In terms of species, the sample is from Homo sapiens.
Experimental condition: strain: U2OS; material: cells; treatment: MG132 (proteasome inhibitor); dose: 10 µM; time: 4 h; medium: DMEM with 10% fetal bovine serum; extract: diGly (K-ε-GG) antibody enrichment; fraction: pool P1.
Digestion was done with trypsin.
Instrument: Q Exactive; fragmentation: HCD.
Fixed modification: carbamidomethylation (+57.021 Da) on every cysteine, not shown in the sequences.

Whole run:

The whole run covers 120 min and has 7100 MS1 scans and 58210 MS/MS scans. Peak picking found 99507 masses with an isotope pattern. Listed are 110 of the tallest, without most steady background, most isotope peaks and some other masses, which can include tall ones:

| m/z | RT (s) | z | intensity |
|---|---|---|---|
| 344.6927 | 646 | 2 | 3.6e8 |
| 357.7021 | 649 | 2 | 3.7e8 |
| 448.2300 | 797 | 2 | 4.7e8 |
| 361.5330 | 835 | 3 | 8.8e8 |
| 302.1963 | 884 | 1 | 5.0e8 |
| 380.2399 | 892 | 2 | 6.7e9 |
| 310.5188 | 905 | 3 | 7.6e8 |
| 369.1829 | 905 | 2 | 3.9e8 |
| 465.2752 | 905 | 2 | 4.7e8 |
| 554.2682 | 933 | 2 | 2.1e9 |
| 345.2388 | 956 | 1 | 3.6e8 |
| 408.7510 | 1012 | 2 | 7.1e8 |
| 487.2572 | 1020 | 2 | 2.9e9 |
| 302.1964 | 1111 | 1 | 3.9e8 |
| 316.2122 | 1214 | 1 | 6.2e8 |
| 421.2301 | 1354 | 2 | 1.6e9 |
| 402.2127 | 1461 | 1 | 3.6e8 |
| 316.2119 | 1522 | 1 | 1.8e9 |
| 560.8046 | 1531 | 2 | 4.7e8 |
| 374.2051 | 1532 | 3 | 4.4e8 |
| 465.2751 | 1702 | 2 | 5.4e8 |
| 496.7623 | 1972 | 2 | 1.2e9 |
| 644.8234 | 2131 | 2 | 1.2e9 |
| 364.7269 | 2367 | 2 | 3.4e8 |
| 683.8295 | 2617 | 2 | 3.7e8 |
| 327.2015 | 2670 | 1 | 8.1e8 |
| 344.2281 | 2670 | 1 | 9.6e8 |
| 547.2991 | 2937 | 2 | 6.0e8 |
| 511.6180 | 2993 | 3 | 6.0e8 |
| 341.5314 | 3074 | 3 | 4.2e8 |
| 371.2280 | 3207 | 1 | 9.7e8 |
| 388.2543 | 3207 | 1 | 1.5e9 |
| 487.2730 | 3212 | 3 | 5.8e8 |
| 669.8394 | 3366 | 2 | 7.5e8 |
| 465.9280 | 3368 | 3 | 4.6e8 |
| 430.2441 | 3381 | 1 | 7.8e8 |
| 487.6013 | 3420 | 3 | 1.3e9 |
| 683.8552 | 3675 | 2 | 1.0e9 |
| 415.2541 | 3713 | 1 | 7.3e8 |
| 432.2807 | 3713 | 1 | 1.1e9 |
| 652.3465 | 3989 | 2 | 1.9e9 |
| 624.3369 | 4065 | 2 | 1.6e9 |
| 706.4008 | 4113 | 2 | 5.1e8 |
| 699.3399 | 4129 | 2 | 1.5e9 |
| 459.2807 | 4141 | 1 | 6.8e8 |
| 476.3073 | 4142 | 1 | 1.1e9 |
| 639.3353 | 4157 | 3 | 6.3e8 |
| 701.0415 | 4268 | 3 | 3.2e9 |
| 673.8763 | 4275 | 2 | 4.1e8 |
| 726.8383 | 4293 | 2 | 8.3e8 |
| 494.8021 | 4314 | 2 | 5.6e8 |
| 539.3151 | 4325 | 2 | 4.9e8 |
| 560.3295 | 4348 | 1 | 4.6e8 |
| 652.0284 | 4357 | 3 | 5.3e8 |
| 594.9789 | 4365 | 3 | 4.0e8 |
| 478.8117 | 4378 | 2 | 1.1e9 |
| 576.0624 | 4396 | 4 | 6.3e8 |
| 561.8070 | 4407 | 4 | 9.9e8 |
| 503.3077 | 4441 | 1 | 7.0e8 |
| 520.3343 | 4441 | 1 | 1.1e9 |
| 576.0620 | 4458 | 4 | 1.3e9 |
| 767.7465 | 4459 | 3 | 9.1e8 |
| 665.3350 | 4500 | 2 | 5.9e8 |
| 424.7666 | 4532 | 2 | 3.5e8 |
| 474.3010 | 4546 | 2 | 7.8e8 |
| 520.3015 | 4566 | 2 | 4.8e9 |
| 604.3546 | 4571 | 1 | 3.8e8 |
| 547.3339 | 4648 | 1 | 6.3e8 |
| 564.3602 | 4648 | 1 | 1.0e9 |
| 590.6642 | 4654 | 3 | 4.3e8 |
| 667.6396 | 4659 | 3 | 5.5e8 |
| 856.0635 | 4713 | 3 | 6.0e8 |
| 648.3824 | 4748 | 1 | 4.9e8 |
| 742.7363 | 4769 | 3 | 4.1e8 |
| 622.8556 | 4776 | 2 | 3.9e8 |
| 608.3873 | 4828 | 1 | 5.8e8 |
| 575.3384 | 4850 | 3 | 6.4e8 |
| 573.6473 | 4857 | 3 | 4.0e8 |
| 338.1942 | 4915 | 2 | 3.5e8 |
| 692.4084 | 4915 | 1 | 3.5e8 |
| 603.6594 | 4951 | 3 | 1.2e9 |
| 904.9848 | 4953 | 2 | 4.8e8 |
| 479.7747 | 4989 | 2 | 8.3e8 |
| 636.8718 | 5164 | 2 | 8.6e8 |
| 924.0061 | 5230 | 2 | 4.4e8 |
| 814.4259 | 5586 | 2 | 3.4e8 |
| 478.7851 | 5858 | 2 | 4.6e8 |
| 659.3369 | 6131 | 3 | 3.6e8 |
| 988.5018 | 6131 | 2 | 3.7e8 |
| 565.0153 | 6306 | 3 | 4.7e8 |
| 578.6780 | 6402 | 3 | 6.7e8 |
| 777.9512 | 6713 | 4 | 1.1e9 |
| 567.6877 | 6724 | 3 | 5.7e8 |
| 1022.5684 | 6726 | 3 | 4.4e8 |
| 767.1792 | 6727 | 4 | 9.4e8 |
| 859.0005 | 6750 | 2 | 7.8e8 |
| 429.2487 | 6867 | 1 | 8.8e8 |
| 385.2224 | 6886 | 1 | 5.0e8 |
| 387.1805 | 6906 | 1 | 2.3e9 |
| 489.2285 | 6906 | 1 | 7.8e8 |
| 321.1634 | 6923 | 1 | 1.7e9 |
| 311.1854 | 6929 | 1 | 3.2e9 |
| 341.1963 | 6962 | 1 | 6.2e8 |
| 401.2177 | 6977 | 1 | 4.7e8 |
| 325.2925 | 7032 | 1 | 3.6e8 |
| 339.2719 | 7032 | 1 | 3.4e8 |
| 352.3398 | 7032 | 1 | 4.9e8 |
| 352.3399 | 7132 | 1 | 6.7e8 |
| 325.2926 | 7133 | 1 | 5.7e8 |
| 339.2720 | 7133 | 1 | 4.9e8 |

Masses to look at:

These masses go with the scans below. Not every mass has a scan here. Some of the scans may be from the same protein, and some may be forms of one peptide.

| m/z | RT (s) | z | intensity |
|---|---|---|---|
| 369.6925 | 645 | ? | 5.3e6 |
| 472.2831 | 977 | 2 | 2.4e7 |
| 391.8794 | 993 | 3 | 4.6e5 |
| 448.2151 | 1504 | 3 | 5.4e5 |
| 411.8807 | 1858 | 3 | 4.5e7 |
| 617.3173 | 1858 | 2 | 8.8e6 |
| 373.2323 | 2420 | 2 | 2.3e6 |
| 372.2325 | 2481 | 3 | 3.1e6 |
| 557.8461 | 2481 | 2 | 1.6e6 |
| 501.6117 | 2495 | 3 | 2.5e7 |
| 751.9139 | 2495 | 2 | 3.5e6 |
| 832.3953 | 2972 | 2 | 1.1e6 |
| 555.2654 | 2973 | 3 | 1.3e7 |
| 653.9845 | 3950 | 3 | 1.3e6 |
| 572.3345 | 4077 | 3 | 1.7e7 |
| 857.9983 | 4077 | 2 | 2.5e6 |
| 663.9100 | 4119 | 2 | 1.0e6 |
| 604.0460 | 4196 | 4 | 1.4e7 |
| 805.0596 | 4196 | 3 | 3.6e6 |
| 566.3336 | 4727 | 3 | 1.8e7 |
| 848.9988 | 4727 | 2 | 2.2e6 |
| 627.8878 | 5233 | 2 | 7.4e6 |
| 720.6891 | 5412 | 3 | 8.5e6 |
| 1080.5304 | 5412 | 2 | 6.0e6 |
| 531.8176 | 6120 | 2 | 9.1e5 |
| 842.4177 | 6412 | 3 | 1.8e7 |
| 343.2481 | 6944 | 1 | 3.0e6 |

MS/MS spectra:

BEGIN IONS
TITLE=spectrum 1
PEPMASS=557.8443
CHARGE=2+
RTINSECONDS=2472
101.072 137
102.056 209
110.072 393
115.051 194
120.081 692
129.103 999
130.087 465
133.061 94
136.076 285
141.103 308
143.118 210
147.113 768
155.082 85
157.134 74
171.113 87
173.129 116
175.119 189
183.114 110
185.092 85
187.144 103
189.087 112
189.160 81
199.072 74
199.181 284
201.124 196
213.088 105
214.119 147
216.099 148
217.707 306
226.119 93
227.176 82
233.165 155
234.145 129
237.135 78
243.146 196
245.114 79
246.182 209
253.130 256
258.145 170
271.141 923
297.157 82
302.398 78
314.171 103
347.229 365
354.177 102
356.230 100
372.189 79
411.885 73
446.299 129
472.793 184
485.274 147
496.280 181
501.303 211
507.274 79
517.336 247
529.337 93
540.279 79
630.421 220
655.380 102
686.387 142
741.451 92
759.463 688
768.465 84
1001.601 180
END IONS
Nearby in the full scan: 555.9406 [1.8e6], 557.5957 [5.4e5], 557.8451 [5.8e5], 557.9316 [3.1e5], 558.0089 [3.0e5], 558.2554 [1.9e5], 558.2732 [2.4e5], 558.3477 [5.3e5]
Top hit: IK[+114.0429]EIAVTVK
Est. probability: 0.99
Fragment annotation:
- 102.056: imm E
- 129.103: y_1-H2O
- 130.087: y_1-NH3
- 147.113: y_1
- 246.182: y_2
- 314.171: int(EIA)
- 347.229: y_3
- 356.230: b_2
- 446.299: y_4
- 485.274: b_3
- 501.303: y_8++
- 517.336: y_5
- 630.421: y_6
- 741.451: y_7-H2O
- 759.463: y_7
- 768.465: b_6
- 1001.601: y_8

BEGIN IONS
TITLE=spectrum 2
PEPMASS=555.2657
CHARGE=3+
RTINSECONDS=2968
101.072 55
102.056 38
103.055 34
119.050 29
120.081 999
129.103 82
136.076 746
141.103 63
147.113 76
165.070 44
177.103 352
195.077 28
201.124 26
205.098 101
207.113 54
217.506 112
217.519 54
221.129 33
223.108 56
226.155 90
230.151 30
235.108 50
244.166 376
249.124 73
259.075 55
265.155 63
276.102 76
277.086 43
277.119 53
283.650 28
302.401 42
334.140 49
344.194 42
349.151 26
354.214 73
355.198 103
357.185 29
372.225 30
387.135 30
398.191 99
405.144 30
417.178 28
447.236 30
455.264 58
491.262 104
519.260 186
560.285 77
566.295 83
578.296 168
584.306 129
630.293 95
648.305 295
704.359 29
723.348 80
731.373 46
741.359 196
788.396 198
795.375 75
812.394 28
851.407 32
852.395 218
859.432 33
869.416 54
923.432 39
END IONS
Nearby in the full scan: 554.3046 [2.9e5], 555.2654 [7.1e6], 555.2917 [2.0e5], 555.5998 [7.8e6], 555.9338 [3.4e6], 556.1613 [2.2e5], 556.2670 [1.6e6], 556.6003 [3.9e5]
Top hit: K[+114.0429]TFSYAGFEM[+15.9949]QPK
Est. probability: 0.99
Fragment annotation:
- 101.072: imm Q
- 102.056: imm E
- 120.081: imm F
- 129.103: y_1-H2O
- 136.076: imm Y
- 147.113: y_1
- 177.103: int(GF-CO)
- 205.098: int(GF)
- 207.113: int(FS-CO)
- 221.129: int(TF-CO)
- 226.155: y_2-H2O
- 235.108: int(FS)
- 244.166: y_2
- 249.124: int(TF)
- 259.075: int(EM[+15.9949]-H2O)
- 276.102: int(M[+15.9949]Q)
- 277.086: int(EM[+15.9949])
- 277.119: int(FE)
- 334.140: int(GFE)
- 344.194: b_2
- 354.214: y_3-H2O
- 355.198: y_3-NH3
- 372.225: y_3
- 387.135: int(EM[+15.9949]Q-H2O)
- 398.191: y_6++
- 405.144: int(EM[+15.9949]Q)
- 455.264: y_4-CH4SO
- 491.262: b_3
- 519.260: y_4
- 560.285: b_4-H2O
- 578.296: b_4
- 584.306: y_5-CH4SO
- 630.293: y_5-H2O
- 648.305: y_5
- 723.348: b_5-H2O
- 731.373: y_6-CH4SO
- 741.359: b_5
- 788.396: y_7-CH4SO
- 795.375: y_6
- 812.394: b_6
- 851.407: b_7-H2O
- 852.395: y_7
- 859.432: y_8-CH4SO
- 869.416: b_7
- 923.432: y_8

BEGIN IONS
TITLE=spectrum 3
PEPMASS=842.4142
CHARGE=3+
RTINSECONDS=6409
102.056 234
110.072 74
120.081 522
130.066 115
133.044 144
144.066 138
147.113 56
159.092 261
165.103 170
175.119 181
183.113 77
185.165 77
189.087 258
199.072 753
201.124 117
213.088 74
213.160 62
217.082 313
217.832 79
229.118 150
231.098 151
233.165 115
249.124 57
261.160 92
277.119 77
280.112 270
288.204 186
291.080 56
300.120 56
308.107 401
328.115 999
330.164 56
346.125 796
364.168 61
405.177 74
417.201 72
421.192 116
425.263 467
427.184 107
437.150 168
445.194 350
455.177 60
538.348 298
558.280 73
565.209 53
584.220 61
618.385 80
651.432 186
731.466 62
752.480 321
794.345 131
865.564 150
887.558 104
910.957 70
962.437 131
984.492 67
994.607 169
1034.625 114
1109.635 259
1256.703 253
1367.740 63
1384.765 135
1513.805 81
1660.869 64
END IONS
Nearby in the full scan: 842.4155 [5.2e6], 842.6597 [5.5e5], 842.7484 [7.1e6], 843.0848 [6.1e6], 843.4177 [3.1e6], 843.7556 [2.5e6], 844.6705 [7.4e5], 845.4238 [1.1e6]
Top hit: DTEVLFCFEQFDELTLLHLR
Est. probability: 0.90
Fragment annotation:
- 102.056: imm E
- 110.072: imm H
- 120.081: imm F
- 133.044: imm C(cam)
- 175.119: y_1
- 185.165: int(VL-CO)
- 189.087: a_2
- 199.072: b_2-H2O
- 201.124: int(EV-CO)
- 213.088: int(TE-H2O)
- 213.160: int(VL)
- 217.082: b_2
- 229.118: int(EV)
- 231.098: int(TE)
- 233.165: int(LF-CO)
- 249.124: int(FE-CO)
- 261.160: int(LF)
- 277.119: int(FE)
- 280.112: int(FC-CO)
- 288.204: y_2
- 308.107: int(FC)
- 328.115: b_3-H2O
- 346.125: b_3
- 405.177: int(FEQ)
- 417.201: a_4
- 421.192: int(LFC)
- 425.263: y_3
- 427.184: b_4-H2O
- 437.150: int(CFE)
- 445.194: b_4
- 455.177: int(FCF)
- 538.348: y_4
- 558.280: b_5
- 565.209: int(CFEQ)
- 584.220: int(FCFE)
- 651.432: y_5
- 752.480: y_6
- 865.564: y_7
- 910.957: y_14++
- 984.492: y_15++
- 994.607: y_8
- 1109.635: y_9
- 1256.703: y_10
- 1367.740: y_11-NH3
- 1384.765: y_11
- 1513.805: y_12
- 1660.869: y_13

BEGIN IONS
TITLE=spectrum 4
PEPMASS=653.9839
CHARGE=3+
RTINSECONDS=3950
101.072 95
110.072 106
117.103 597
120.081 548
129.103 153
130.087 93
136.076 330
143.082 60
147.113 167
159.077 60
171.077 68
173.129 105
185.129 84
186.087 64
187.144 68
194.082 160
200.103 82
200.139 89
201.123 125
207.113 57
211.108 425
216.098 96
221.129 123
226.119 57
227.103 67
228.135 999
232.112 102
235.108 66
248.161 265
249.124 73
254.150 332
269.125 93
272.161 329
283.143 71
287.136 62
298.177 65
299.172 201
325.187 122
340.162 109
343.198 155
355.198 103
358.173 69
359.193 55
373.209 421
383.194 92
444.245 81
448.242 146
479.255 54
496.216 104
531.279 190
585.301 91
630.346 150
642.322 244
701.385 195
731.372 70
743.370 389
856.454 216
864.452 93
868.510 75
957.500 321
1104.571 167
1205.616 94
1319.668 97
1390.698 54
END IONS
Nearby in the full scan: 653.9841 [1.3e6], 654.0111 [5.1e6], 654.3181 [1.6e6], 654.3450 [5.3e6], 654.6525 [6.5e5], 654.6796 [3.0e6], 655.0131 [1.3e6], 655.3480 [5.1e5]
Top hit: TDM[+15.9949]EK[+114.0429]LTFYAVSAPEK
Est. probability: 0.90
Fragment annotation:
- 120.081: imm F
- 129.103: y_1-H2O
- 130.087: y_1-NH3
- 136.076: imm Y
- 147.113: y_1
- 355.198: y_3-H2O
- 373.209: y_3
- 444.245: y_4
- 531.279: y_5
- 630.346: y_6
- 701.385: y_7
- 864.452: y_8
Looks chimeric with: VQASLAANTFTITGHAETK, 3+, precursor 654.01. Ions: b_2 228.135, y_2 248.161, b_3 299.172, y_4 448.242, y_5 585.301, y_6 642.322, y_7 743.370, b_9 856.454, y_9 957.500, b_11 1104.571, y_11 1205.616, y_12 1319.668, y_13 1390.698

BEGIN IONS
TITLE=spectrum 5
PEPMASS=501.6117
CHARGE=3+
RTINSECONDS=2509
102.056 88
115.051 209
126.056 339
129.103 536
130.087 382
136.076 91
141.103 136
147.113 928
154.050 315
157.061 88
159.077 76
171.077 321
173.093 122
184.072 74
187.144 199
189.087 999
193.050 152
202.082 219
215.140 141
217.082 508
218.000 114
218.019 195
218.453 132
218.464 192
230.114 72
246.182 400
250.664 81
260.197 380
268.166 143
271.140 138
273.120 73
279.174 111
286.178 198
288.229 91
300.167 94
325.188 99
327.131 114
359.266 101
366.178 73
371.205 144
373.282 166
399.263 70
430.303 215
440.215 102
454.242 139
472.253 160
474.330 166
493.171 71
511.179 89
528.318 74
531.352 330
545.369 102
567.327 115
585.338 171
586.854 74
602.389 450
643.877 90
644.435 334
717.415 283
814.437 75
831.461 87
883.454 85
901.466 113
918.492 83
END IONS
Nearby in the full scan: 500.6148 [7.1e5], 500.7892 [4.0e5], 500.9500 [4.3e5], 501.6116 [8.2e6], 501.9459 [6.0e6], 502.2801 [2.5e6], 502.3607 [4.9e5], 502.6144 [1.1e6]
Top hit: GK[+114.0429]ATISNDGATILK
Est. probability: 0.99
Fragment annotation:
- 129.103: y_1-H2O
- 130.087: y_1-NH3
- 147.113: y_1
- 187.144: y_3++
- 230.114: int(GAT)
- 260.197: y_2
- 268.166: int(ATI-H2O)
- 286.178: int(ATI)
- 300.167: b_2
- 371.205: b_3
- 373.282: y_3
- 399.263: int(ATIL)
- 454.242: b_4-H2O
- 472.253: b_4
- 474.330: y_4
- 528.318: int(K[+114.0429]ATI)
- 545.369: y_5
- 567.327: b_5-H2O
- 585.338: b_5
- 602.389: y_6
- 717.415: y_7
- 814.437: y_8-NH3
- 831.461: y_8
- 901.466: y_9-NH3
- 918.492: y_9

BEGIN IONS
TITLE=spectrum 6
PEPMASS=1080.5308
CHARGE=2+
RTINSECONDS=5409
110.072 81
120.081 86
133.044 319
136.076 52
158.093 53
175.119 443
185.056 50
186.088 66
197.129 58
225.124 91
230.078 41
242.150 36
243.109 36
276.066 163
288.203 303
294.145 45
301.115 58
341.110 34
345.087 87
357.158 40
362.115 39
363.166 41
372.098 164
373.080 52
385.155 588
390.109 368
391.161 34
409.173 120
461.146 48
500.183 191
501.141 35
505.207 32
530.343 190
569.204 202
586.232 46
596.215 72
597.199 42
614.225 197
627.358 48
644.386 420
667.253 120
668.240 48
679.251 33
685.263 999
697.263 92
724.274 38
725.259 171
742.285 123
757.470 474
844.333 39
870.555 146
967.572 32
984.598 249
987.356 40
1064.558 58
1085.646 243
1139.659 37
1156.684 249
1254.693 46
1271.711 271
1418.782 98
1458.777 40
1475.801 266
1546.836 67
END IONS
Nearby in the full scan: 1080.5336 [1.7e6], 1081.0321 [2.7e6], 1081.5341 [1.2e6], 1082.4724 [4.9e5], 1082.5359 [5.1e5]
Top hit: [-17.0265]-QLCDNAGFDATNILNK[+114.0429]LR
Est. probability: 0.99
Fragment annotation:
- 120.081: imm F
- 133.044: imm C(cam)
- 158.093: y_1-NH3
- 175.119: y_1
- 186.088: int(NA)
- 197.129: a_2
- 225.124: b_2
- 230.078: int(DN)
- 243.109: int(NAG)
- 276.066: int(CD)
- 288.203: y_2
- 301.115: int(DNA)
- 357.158: a_3
- 385.155: b_3
- 390.109: int(CDN)
- 391.161: int(AGFD)
- 461.146: int(CDNA)
- 500.183: b_4
- 530.343: y_3
- 586.232: a_5
- 596.215: b_5-H2O
- 597.199: b_5-NH3
- 614.225: b_5
- 627.358: y_4-NH3
- 644.386: y_4
- 667.253: b_6-H2O
- 668.240: b_6-NH3
- 685.263: b_6
- 724.274: b_7-H2O
- 725.259: b_7-NH3
- 742.285: b_7
- 757.470: y_5
- 870.555: y_6
- 967.572: y_7-NH3
- 984.598: y_7
- 987.356: b_9-NH3
- 1085.646: y_8
- 1139.659: y_9-NH3
- 1156.684: y_9
- 1254.693: y_10-NH3
- 1271.711: y_10
- 1418.782: y_11
- 1458.777: y_12-NH3
- 1475.801: y_12
- 1546.836: y_13

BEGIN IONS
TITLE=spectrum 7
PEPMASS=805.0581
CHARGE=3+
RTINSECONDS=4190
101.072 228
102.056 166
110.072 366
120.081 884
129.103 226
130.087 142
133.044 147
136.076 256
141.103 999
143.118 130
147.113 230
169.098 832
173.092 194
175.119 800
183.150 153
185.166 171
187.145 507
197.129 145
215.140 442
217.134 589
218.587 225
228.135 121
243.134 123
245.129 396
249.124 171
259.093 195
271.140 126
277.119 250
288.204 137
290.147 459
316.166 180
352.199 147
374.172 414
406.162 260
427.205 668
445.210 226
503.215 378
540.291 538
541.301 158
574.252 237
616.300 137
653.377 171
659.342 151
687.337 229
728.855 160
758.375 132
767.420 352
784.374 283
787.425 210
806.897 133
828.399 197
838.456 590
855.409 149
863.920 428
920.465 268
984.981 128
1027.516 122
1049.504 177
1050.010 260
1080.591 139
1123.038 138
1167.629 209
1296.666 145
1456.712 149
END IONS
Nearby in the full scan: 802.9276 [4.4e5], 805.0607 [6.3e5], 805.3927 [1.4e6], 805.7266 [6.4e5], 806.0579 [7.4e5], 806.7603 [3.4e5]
Top hit: APFEEIAAQCESK[+114.0429]ANLLHDR
Est. probability: 0.99
Fragment annotation:
- 101.072: imm Q
- 102.056: imm E
- 110.072: imm H
- 120.081: imm F
- 133.044: imm C(cam)
- 141.103: a_2
- 169.098: b_2
- 175.119: y_1
- 215.140: int(EI-CO)
- 217.134: int(PF-CO)
- 228.135: int(NL)
- 243.134: int(EI)
- 245.129: int(PF)
- 249.124: int(FE-CO)
- 259.093: int(EE)
- 271.140: int(AAQ)
- 277.119: int(FE)
- 290.147: y_2
- 316.166: b_3
- 374.172: int(PFE)
- 406.162: int(FEE)
- 427.205: y_3
- 445.210: b_4
- 503.215: int(PFEE)
- 540.291: y_4
- 574.252: b_5
- 616.300: int(PFEEI)
- 653.377: y_5
- 659.342: a_6
- 687.337: b_6
- 728.855: y_11++
- 758.375: b_7
- 767.420: y_6
- 784.374: y_12-NH3++
- 828.399: y_13++
- 838.456: y_7
- 855.409: y_14-NH3++
- 863.920: y_14++
- 920.465: y_15++
- 984.981: y_16++
- 1049.504: y_17++
- 1050.010: y_17++ isotope
- 1080.591: y_8
- 1123.038: y_18++
- 1167.629: y_9
- 1296.666: y_10
- 1456.712: y_11

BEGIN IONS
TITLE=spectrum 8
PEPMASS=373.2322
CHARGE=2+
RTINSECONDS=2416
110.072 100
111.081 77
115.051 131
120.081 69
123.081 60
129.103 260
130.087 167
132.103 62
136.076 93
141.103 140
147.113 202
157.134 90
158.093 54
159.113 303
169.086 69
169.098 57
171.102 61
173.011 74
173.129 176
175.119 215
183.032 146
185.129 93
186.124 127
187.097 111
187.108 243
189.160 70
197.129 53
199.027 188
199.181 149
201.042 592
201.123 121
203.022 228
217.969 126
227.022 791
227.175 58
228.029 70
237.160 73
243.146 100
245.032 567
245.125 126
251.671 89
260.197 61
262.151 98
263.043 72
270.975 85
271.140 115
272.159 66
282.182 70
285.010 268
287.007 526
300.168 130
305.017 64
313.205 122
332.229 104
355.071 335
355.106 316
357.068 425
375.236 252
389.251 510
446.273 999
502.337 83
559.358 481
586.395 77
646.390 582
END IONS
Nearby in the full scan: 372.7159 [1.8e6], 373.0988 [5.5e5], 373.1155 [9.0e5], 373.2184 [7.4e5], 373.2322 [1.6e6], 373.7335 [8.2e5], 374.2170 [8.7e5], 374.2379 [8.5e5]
Top hit: VSIAISR
Est. probability: 0.98
Fragment annotation:
- 158.093: y_1-NH3
- 159.113: a_2
- 169.098: b_2-H2O
- 175.119: y_1
- 187.108: b_2
- 245.125: y_2-NH3
- 262.151: y_2
- 272.159: int(SIA)
- 282.182: b_3-H2O
- 375.236: y_3
- 446.273: y_4
- 559.358: y_5
- 646.390: y_6

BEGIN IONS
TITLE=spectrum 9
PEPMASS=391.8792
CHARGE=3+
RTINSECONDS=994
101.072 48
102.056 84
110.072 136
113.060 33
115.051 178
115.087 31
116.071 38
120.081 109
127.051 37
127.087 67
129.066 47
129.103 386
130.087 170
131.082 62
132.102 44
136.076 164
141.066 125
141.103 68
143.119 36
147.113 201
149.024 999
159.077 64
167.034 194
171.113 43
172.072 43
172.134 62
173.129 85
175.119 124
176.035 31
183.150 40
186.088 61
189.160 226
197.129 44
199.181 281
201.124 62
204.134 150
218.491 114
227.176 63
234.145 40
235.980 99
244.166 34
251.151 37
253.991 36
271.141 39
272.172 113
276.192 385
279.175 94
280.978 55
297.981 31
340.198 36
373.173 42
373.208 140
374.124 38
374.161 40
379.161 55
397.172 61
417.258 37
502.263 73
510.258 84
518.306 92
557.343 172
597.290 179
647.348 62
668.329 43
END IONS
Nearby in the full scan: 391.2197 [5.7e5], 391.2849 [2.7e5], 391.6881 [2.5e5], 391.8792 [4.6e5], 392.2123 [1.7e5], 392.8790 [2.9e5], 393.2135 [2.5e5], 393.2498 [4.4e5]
Top hit: ILGNEETK[+114.0429]R
Est. probability: 0.80
Fragment annotation:
- 102.056: imm E
- 175.119: y_1
- 199.181: a_2
- 227.176: b_2
- 417.258: y_2
- 510.258: b_5-NH3
- 518.306: y_3
- 647.348: y_4

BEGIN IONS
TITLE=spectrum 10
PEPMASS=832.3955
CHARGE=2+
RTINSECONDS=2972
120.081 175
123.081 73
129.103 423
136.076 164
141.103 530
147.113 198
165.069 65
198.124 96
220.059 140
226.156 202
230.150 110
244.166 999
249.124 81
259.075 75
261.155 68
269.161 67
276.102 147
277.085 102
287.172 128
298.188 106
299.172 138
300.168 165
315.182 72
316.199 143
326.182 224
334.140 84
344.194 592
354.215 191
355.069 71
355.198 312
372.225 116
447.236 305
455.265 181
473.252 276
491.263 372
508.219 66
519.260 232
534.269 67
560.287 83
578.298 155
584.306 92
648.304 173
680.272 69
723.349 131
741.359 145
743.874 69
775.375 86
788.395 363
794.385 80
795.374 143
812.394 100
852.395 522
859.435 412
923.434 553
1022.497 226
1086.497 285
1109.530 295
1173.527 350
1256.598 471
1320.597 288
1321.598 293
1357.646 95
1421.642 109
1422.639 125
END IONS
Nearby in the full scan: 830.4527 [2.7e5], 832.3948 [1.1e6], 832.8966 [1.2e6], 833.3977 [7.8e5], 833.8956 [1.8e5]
The same neutral mass as scan 2, at another charge and at about the same time. Shared peaks include that scan's y_1, y_2, y_3, y_4, y_5, y_6, y_7 and y_8.
Top hit: K[+114.0429]TFSYAGFEM[+15.9949]QPK
Est. probability: 0.99
Fragment annotation:
- 120.081: imm F
- 129.103: y_1-H2O
- 136.076: imm Y
- 147.113: y_1
- 226.156: y_2-H2O
- 244.166: y_2
- 249.124: int(TF)
- 259.075: int(EM[+15.9949]-H2O)
- 276.102: int(M[+15.9949]Q)
- 277.085: int(EM[+15.9949])
- 316.199: a_2
- 326.182: b_2-H2O
- 334.140: int(GFE)
- 344.194: b_2
- 354.215: y_3-H2O
- 355.198: y_3-NH3
- 372.225: y_3
- 455.265: y_4-CH4SO
- 473.252: b_3-H2O
- 491.263: b_3
- 519.260: y_4
- 560.287: b_4-H2O
- 578.298: b_4
- 584.306: y_5-CH4SO
- 648.304: y_5
- 723.349: b_5-H2O
- 741.359: b_5
- 788.395: y_7-CH4SO
- 794.385: b_6-H2O
- 795.374: y_6
- 812.394: b_6
- 852.395: y_7
- 859.435: y_8-CH4SO
- 923.434: y_8
- 1022.497: y_9-CH4SO
- 1086.497: y_9
- 1109.530: y_10-CH4SO
- 1173.527: y_10
- 1256.598: y_11-CH4SO
- 1320.597: y_11
- 1321.598: y_11 isotope
- 1357.646: y_12-CH4SO
- 1421.642: y_12
- 1422.639: y_12 isotope

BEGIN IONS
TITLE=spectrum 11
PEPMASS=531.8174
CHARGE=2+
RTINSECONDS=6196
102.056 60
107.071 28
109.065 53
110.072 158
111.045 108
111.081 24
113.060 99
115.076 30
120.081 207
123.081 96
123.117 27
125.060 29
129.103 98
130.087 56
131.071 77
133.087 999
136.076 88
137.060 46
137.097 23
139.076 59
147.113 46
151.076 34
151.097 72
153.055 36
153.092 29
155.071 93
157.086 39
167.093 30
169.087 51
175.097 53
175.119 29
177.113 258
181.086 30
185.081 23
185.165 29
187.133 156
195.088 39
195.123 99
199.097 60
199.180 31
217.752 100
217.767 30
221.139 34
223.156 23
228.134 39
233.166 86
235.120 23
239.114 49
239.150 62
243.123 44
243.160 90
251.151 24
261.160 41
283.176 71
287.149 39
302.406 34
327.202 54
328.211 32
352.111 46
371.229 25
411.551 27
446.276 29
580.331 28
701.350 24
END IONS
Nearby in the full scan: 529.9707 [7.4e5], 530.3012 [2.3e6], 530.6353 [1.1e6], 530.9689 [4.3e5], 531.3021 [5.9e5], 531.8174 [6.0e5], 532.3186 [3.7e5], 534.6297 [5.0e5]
Top hit: unassigned

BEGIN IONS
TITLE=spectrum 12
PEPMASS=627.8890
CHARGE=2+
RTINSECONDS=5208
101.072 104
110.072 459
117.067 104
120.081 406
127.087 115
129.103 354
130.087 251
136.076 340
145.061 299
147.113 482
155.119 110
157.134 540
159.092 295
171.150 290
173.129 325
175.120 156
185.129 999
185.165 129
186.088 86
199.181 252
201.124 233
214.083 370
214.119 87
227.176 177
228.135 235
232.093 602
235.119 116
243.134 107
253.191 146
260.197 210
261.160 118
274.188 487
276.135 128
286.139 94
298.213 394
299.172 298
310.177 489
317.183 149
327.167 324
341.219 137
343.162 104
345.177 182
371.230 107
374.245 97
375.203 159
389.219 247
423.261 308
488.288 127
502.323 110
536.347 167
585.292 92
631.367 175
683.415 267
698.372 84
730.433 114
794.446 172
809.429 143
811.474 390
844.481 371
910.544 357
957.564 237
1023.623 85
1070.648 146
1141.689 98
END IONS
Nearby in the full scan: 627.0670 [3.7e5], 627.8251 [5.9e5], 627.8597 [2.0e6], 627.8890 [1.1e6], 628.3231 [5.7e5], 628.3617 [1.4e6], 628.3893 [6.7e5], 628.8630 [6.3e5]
Top hit: IALLNVELELK
Est. probability: 0.99
Fragment annotation:
- 129.103: y_1-H2O
- 130.087: y_1-NH3
- 147.113: y_1
- 157.134: a_2
- 185.129: b_2
- 260.197: y_2
- 298.213: b_3
- 341.219: int(LLN)
- 343.162: int(NVE)
- 371.230: y_3-H2O
- 502.323: y_4
- 631.367: y_5
- 730.433: y_6
- 844.481: y_7
- 957.564: y_8
- 1070.648: y_9
- 1141.689: y_10
Looks chimeric with: SGSLVQFLLYK, 2+, precursor 627.86. Ions: b_2 145.061, b_3 232.093, y_2 310.177, b_4 345.177, y_3 423.261, y_4 536.347, y_5 683.415, y_6 811.474, y_7 910.544, y_8 1023.623

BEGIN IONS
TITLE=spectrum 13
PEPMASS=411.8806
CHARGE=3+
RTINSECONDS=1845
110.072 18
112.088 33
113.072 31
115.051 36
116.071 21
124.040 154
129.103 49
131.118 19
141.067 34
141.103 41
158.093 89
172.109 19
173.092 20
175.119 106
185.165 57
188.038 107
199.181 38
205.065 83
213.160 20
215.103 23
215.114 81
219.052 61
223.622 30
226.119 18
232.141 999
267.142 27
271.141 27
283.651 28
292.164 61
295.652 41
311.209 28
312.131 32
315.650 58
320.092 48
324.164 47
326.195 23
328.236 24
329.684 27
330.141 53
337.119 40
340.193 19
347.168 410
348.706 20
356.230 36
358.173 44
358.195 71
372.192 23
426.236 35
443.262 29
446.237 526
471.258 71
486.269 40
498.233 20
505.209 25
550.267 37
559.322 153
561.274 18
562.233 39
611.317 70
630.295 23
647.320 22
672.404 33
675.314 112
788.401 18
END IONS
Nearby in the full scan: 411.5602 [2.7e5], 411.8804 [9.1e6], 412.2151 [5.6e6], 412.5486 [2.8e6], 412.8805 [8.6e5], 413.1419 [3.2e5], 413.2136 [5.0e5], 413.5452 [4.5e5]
Top hit: GM[+15.9949]DK[+114.0429]LIVDGR
Est. probability: 0.99
Fragment annotation:
- 112.088: imm R-NH3
- 141.067: b_2-CH4SO
- 158.093: y_1-NH3
- 175.119: y_1
- 185.165: int(IV-CO)
- 205.065: b_2
- 213.160: int(IV)
- 215.103: int(VD)
- 215.114: y_2-NH3
- 223.622: y_4++
- 232.141: y_2
- 320.092: b_3
- 328.236: int(K[+114.0429]L-CO)
- 330.141: y_3-NH3
- 347.168: y_3
- 356.230: int(K[+114.0429]L)
- 358.173: int(DK[+114.0429])
- 446.237: y_4
- 471.258: int(DK[+114.0429]L)
- 498.233: b_4-CH4SO
- 505.209: int(M[+15.9949]DK[+114.0429])
- 559.322: y_5
- 562.233: b_4
- 611.317: b_5-CH4SO
- 647.320: a_5
- 672.404: y_6
- 675.314: b_5
- 788.401: b_6

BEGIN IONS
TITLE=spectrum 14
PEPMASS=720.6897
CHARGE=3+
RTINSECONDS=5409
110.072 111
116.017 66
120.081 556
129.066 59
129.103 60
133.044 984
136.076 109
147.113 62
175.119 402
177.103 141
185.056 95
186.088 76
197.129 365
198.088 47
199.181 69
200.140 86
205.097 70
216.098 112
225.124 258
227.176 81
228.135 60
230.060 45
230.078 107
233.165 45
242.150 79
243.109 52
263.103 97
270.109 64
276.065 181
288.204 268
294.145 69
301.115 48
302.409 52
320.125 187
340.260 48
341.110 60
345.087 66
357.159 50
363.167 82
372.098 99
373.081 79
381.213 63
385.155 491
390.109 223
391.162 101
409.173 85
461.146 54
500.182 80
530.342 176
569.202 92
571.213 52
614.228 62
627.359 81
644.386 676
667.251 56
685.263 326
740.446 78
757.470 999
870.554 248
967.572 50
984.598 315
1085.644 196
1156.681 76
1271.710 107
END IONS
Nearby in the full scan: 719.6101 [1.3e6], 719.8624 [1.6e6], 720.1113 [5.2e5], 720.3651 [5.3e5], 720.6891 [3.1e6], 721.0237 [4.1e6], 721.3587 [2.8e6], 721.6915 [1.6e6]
Same neutral mass as scan 6, in a different charge state and at about the same time. Recurring here: that scan's y_3, y_4, y_5, y_6, y_7, y_8, y_9 and y_10.
Top hit: [-17.0265]-QLCDNAGFDATNILNK[+114.0429]LR
Est. probability: 0.99
Fragment annotation:
- 120.081: imm F
- 129.066: int(AG)
- 133.044: imm C(cam)
- 175.119: y_1
- 177.103: int(GF-CO)
- 186.088: int(NA)
- 197.129: a_2
- 198.088: int(TN-H2O)
- 199.181: int(IL-CO)
- 200.140: int(NI-CO)
- 205.097: int(GF)
- 216.098: int(TN)
- 225.124: b_2
- 227.176: int(IL)
- 228.135: int(NI)
- 230.078: int(DN)
- 243.109: int(NAG)
- 263.103: int(FD)
- 276.065: int(CD)
- 288.204: y_2
- 301.115: int(DNA)
- 320.125: int(GFD)
- 357.159: a_3
- 385.155: b_3
- 390.109: int(CDN)
- 391.162: int(AGFD)
- 461.146: int(CDNA)
- 500.182: b_4
- 530.342: y_3
- 614.228: b_5
- 627.359: y_4-NH3
- 644.386: y_4
- 667.251: b_6-H2O
- 685.263: b_6
- 740.446: y_5-NH3
- 757.470: y_5
- 870.554: y_6
- 967.572: y_7-NH3
- 984.598: y_7
- 1085.644: y_8
- 1156.681: y_9
- 1271.710: y_10

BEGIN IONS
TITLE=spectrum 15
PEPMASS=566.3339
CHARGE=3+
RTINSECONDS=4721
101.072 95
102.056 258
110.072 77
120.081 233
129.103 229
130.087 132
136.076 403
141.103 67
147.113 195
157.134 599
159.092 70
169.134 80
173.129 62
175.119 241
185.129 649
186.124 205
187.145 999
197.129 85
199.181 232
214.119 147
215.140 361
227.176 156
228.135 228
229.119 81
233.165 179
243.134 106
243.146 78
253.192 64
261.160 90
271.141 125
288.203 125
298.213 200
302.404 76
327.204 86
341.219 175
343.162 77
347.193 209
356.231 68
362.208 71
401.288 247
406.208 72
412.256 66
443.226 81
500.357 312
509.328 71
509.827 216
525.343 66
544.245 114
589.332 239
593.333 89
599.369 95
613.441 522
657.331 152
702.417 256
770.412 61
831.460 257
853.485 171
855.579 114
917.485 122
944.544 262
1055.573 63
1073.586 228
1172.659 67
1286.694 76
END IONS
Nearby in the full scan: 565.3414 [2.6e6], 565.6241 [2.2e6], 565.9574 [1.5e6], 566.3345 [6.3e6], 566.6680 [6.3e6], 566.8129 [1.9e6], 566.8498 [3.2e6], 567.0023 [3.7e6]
Relative to scan 12, the neutral mass is about 442.22 Da heavier. Shared peaks include scan 12's b_2, b_3 and y_1. Shifted by that mass: that scan's y_2 to 702.417 (y_5 here), y_4 to 944.544 (y_7 here), y_5 to 1073.586 (y_8 here), y_6 to 1172.659 (y_9 here), y_7 to 1286.694 (y_10 here).
Top hit: IALLNVELELK[+114.0429]AEK
Est. probability: 0.99
Fragment annotation:
- 102.056: imm E
- 129.103: y_1-H2O
- 130.087: y_1-NH3
- 147.113: y_1
- 157.134: a_2
- 185.129: b_2
- 298.213: b_3
- 327.204: int(LNV)
- 341.219: int(LLN)
- 343.162: int(NVE)
- 347.193: y_3
- 412.256: int(ALLN)
- 443.226: int(K[+114.0429]AE)
- 525.343: b_5
- 589.332: y_4
- 702.417: y_5
- 831.460: y_6
- 944.544: y_7
- 1055.573: y_8-H2O
- 1073.586: y_8
- 1172.659: y_9
- 1286.694: y_10
Looks chimeric with: TIFIISM[+15.9949]YK, 2+, precursor 566.31. Ions: b_2 215.140, b_3 362.208, y_4 544.245, y_5 657.331, y_6 770.412, y_7 917.485

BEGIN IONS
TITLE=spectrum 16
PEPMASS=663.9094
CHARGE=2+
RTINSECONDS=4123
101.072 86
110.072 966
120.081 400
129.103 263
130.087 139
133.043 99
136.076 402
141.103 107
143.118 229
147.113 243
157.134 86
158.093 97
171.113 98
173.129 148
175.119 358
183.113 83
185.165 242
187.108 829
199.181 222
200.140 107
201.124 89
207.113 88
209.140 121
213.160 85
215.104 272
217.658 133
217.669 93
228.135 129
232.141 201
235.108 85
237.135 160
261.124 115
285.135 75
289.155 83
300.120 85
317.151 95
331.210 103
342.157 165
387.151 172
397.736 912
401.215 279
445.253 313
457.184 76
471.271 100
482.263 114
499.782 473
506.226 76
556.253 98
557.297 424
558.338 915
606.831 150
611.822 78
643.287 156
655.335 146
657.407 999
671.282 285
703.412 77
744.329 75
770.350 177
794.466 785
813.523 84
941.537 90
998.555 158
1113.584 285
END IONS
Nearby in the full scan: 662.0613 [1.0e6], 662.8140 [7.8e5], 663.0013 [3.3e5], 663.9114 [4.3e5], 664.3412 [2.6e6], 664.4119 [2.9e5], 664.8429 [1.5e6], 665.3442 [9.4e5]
Top hit: K[+114.0429]SLAGAAQILLK
Est. probability: 0.55
Fragment annotation:
- 101.072: imm Q
- 129.103: y_1-H2O
- 130.087: y_1-NH3
- 147.113: y_1
- 813.523: y_8
Looks chimeric with: DVDGFHVINVGR, 2+, precursor 664.34. Ions: y_1 175.119, b_2 215.104, y_2 232.141, y_3 331.210, b_4 387.151, y_4 445.253, y_5 558.338, y_6 657.407, b_6 671.282, b_7 770.350, y_7 794.466, y_8 941.537, y_9 998.555, y_10 1113.584

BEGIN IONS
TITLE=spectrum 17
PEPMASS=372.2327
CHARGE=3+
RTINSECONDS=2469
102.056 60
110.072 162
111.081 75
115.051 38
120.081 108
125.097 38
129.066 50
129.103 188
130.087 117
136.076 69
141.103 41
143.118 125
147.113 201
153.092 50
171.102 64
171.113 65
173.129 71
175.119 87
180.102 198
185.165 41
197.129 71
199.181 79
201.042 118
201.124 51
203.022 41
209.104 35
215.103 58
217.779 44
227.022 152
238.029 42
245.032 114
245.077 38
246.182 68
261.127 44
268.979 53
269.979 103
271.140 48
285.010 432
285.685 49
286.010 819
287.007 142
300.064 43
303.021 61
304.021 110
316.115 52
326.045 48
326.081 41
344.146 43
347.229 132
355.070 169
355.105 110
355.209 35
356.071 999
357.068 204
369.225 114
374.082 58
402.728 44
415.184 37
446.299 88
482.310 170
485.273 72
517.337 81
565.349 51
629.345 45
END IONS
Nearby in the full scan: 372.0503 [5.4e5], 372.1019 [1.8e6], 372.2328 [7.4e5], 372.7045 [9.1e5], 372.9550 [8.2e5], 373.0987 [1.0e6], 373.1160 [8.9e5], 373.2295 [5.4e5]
Same neutral mass as scan 1, in a different charge state and at about the same time. Recurring here: that scan's b_3, y_1, y_2, y_3, y_4 and y_5.
Top hit: IK[+114.0429]EIAVTVK
Est. probability: 0.90
Fragment annotation:
- 102.056: imm E
- 129.103: y_1-H2O
- 130.087: y_1-NH3
- 147.113: y_1
- 246.182: y_2
- 347.229: y_3
- 446.299: y_4
- 485.273: b_3
- 517.337: y_5

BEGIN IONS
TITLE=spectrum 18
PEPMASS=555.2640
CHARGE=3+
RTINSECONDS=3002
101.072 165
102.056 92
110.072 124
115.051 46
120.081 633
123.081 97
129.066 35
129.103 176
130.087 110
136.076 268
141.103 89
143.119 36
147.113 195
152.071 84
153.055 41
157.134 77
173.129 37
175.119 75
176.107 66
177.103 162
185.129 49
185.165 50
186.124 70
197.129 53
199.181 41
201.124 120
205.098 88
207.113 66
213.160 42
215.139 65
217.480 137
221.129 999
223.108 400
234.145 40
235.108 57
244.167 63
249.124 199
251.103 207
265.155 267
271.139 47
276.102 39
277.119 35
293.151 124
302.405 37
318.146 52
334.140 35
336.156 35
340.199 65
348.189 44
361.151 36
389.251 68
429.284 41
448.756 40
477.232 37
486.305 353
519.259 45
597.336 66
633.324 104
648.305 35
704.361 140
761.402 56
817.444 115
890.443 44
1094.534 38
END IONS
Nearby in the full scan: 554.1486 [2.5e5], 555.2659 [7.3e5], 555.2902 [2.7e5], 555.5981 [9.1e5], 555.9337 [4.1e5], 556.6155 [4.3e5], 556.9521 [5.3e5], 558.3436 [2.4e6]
Top hit: TFSYAGFEM[+15.9949]QPK[+114.0429]K
Est. probability: 0.99
Fragment annotation:
- 101.072: imm Q
- 102.056: imm E
- 120.081: imm F
- 129.066: int(AG)
- 129.103: y_1-H2O
- 130.087: y_1-NH3
- 136.076: imm Y
- 147.113: y_1
- 177.103: int(GF-CO)
- 205.098: int(GF)
- 207.113: int(FS-CO)
- 221.129: a_2
- 223.108: int(SY-CO)
- 235.108: int(FS)
- 249.124: b_2
- 251.103: int(SY)
- 276.102: int(M[+15.9949]Q)
- 277.119: int(FE)
- 318.146: b_3-H2O
- 334.140: int(GFE)
- 336.156: b_3
- 340.199: int(PK[+114.0429])
- 389.251: y_2
- 486.305: y_3
- 519.259: y_7++
- 597.336: y_4-NH3
- 761.402: y_5
- 890.443: y_6
- 1094.534: y_8

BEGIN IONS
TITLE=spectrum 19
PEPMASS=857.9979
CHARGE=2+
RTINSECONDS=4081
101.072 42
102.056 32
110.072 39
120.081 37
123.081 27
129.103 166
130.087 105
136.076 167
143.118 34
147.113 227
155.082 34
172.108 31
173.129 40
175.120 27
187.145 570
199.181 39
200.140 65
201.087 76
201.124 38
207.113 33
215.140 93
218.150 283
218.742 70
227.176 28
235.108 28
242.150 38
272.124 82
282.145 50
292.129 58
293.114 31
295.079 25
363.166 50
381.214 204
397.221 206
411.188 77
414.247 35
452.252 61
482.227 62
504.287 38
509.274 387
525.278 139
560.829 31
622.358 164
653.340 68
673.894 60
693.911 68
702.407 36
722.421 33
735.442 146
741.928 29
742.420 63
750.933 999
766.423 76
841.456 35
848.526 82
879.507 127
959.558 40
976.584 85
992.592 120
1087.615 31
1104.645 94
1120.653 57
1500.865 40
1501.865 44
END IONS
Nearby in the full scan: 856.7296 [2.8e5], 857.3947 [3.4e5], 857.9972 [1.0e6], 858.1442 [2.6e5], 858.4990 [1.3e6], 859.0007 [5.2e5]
Top hit: TIPGK[+114.0429]QQLLIGAYAK
Est. probability: 0.99
Fragment annotation:
- 101.072: imm Q
- 129.103: y_1-H2O
- 130.087: y_1-NH3
- 136.076: imm Y
- 147.113: y_1
- 155.082: int(PG)
- 187.145: a_2
- 199.181: int(LL-CO)
- 200.140: y_2-H2O
- 201.124: y_2-NH3
- 207.113: int(AY-CO)
- 215.140: b_2
- 218.150: y_2
- 227.176: int(LL)
- 235.108: int(AY)
- 242.150: int(QL)
- 292.129: int(GAY)
- 363.166: int(GAYA)
- 381.214: y_3
- 397.221: int(PGK[+114.0429])
- 452.252: y_4
- 509.274: y_5
- 525.278: int(PGK[+114.0429]Q)
- 622.358: y_6
- 653.340: int(PGK[+114.0429]QQ)
- 673.894: y_11++
- 702.407: y_12++
- 735.442: y_7
- 742.420: y_13-NH3++
- 750.933: y_13++
- 766.423: int(PGK[+114.0429]QQL)
- 848.526: y_8
- 959.558: y_9-NH3
- 976.584: y_9
- 1087.615: y_10-NH3
- 1104.645: y_10
- 1500.865: y_13
- 1501.865: y_13 isotope

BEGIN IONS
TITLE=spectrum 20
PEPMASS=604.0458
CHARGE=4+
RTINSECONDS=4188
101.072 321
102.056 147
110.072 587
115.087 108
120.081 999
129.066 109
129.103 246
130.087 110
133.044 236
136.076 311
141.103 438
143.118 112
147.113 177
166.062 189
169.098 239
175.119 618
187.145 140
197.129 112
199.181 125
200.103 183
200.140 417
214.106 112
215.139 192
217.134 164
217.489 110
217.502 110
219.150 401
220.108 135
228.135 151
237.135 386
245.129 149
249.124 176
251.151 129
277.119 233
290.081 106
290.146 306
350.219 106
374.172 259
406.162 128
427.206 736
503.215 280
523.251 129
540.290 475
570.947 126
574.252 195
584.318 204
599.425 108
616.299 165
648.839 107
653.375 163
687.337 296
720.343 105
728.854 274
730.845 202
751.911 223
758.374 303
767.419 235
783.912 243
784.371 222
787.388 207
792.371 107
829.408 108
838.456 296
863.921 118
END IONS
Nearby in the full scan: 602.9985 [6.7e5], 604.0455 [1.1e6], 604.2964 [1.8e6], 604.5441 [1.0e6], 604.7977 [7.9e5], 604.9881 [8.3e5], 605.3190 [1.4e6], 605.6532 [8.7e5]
Same neutral mass as scan 7, in a different charge state and at about the same time. The peaks in common include that scan's y_2, y_3, y_4, y_5, y_6, y_7, y_11++ and y_14++.
Top hit: APFEEIAAQCESK[+114.0429]ANLLHDR
Est. probability: 0.99
Fragment annotation:
- 101.072: imm Q
- 102.056: imm E
- 110.072: imm H
- 120.081: imm F
- 133.044: imm C(cam)
- 141.103: a_2
- 169.098: b_2
- 175.119: y_1
- 200.103: int(AQ)
- 200.140: int(NL-CO)
- 214.106: y_3++
- 217.134: int(PF-CO)
- 228.135: int(NL)
- 245.129: int(PF)
- 249.124: int(FE-CO)
- 251.151: int(LH)
- 277.119: int(FE)
- 290.081: int(CE)
- 290.146: y_2
- 374.172: int(PFE)
- 406.162: int(FEE)
- 427.206: y_3
- 503.215: int(PFEE)
- 540.290: y_4
- 574.252: b_5
- 584.318: y_9++
- 616.299: int(PFEEI)
- 648.839: y_10++
- 653.375: y_5
- 687.337: b_6
- 720.343: y_11-NH3++
- 728.854: y_11++
- 758.374: b_7
- 767.419: y_6
- 784.371: y_12-NH3++
- 829.408: b_8
- 838.456: y_7
- 863.921: y_14++

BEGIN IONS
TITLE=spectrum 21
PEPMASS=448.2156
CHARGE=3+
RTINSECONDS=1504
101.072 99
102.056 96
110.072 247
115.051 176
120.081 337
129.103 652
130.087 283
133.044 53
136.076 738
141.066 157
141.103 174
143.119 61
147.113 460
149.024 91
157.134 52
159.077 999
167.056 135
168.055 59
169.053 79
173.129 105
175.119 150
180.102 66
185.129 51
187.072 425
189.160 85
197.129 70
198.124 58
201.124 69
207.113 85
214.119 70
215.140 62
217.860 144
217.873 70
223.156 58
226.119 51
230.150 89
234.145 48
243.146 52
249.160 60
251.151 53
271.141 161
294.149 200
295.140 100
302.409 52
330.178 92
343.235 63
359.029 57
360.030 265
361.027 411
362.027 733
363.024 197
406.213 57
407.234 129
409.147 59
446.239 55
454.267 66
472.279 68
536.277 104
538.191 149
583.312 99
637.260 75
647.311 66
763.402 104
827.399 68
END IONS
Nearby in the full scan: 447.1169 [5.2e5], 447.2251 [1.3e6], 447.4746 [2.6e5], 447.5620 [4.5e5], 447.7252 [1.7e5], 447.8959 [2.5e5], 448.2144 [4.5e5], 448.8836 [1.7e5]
Top hit: DASK[+114.0429]YQELM[+15.9949]K
Est. probability: 0.99
Fragment annotation:
- 101.072: imm Q
- 102.056: imm E
- 129.103: y_1-H2O
- 130.087: y_1-NH3
- 136.076: imm Y
- 147.113: y_1
- 159.077: a_2
- 187.072: b_2
- 230.150: y_2-CH4SO
- 294.149: y_2
- 343.235: y_3-CH4SO
- 407.234: y_3
- 472.279: y_4-CH4SO
- 536.277: y_4
- 647.311: y_5-NH3
- 763.402: y_6-CH4SO
- 827.399: y_6

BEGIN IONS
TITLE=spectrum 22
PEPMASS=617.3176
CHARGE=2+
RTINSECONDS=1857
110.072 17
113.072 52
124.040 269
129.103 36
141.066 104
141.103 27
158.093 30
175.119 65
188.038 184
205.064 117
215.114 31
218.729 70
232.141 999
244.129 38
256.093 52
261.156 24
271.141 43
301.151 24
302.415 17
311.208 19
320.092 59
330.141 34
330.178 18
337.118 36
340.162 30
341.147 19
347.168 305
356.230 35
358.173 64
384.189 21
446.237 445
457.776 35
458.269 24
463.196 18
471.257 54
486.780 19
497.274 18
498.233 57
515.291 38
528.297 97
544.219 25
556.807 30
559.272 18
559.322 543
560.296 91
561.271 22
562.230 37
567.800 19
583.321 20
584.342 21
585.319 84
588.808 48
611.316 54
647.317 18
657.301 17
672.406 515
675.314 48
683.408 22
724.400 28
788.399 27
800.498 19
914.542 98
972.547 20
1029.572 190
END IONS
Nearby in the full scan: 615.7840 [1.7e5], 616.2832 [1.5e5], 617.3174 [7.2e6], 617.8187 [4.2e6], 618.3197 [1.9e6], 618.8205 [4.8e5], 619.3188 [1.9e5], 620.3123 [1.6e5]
Same neutral mass as scan 13, in a different charge state and at about the same time. Recurring here: that scan's b_5, b_6, y_1, y_2, y_3, y_4, y_5 and y_6.
Top hit: GM[+15.9949]DK[+114.0429]LIVDGR
Est. probability: 0.99
Fragment annotation:
- 141.066: b_2-CH4SO
- 158.093: y_1-NH3
- 175.119: y_1
- 205.064: b_2
- 215.114: y_2-NH3
- 232.141: y_2
- 256.093: b_3-CH4SO
- 320.092: b_3
- 330.141: y_3-NH3
- 330.178: int(DK[+114.0429]-CO)
- 347.168: y_3
- 356.230: int(K[+114.0429]L)
- 358.173: int(DK[+114.0429])
- 446.237: y_4
- 457.776: y_7++
- 471.257: int(DK[+114.0429]L)
- 498.233: b_4-CH4SO
- 515.291: y_8++
- 544.219: b_4-H2O
- 556.807: y_9-CH4SO++
- 559.322: y_5
- 562.230: b_4
- 584.342: int(DK[+114.0429]LI)
- 585.319: parent-CH4SO++
- 588.808: y_9++
- 611.316: b_5-CH4SO
- 647.317: a_5
- 657.301: b_5-H2O
- 672.406: y_6
- 675.314: b_5
- 724.400: b_6-CH4SO
- 788.399: b_6
- 914.542: y_7
- 1029.572: y_8

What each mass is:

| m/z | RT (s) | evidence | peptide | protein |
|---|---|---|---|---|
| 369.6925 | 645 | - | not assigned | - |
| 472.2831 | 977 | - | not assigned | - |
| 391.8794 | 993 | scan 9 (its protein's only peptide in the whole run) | ILGNEETK[+114.0429]R (uncertain) | DNAJC24, if the peptide is right (rests on one peptide) |
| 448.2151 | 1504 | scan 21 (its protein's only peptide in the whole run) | DASK[+114.0429]YQELM[+15.9949]K | PIBF1 (rests on one peptide) |
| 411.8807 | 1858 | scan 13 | GM[+15.9949]DK[+114.0429]LIVDGR | CCT7 |
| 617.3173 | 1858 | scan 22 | GM[+15.9949]DK[+114.0429]LIVDGR | CCT7 |
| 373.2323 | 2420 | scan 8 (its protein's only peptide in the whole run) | VSIAISR | AKAP9 (rests on one peptide) |
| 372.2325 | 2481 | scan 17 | IK[+114.0429]EIAVTVK | CCT7 |
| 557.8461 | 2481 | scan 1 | IK[+114.0429]EIAVTVK | CCT7 |
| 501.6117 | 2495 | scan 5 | GK[+114.0429]ATISNDGATILK | CCT7 |
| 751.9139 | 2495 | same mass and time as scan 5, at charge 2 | GK[+114.0429]ATISNDGATILK | CCT7 |
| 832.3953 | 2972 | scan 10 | K[+114.0429]TFSYAGFEM[+15.9949]QPK | CCT7 |
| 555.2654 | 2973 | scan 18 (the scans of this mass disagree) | TFSYAGFEM[+15.9949]QPK[+114.0429]K | CCT7 |
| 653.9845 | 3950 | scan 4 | TDM[+15.9949]EK[+114.0429]LTFYAVSAPEK | EFR3A |
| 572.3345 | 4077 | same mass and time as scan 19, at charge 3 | TIPGK[+114.0429]QQLLIGAYAK | CCT7 |
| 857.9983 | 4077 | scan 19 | TIPGK[+114.0429]QQLLIGAYAK | CCT7 |
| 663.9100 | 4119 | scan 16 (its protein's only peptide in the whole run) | K[+114.0429]SLAGAAQILLK (uncertain) | MED17, if the peptide is right (rests on one peptide) |
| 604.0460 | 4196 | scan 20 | APFEEIAAQCESK[+114.0429]ANLLHDR | EFR3A |
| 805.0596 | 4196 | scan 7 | APFEEIAAQCESK[+114.0429]ANLLHDR | EFR3A |
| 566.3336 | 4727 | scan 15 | IALLNVELELK[+114.0429]AEK | CCT7 |
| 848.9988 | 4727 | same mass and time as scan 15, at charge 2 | IALLNVELELK[+114.0429]AEK | CCT7 |
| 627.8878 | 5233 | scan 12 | IALLNVELELK | CCT7 |
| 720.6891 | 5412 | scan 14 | [-17.0265]-QLCDNAGFDATNILNK[+114.0429]LR | CCT7 |
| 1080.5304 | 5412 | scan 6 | [-17.0265]-QLCDNAGFDATNILNK[+114.0429]LR | CCT7 |
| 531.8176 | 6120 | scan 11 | not assigned | - |
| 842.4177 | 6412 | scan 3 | DTEVLFCFEQFDELTLLHLR | TRAP1 |
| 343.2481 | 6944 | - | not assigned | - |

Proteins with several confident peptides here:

- Scans 1, 2, 5, 6, 10, 12, 13, 14, 15, 17, 18, 19 and 22: 9 peptides of T-complex protein 1 subunit eta (CCT7, Q99832). These scans cover residues 44-67, 136-144, 218-231, 237-250, 426-440 and 448-465 of its 543 residues.
- Scans 4, 7 and 20: 2 peptides of Protein EFR3 homolog A (EFR3A, Q14156). These scans cover residues 35-50 and 758-777 of its 821 residues.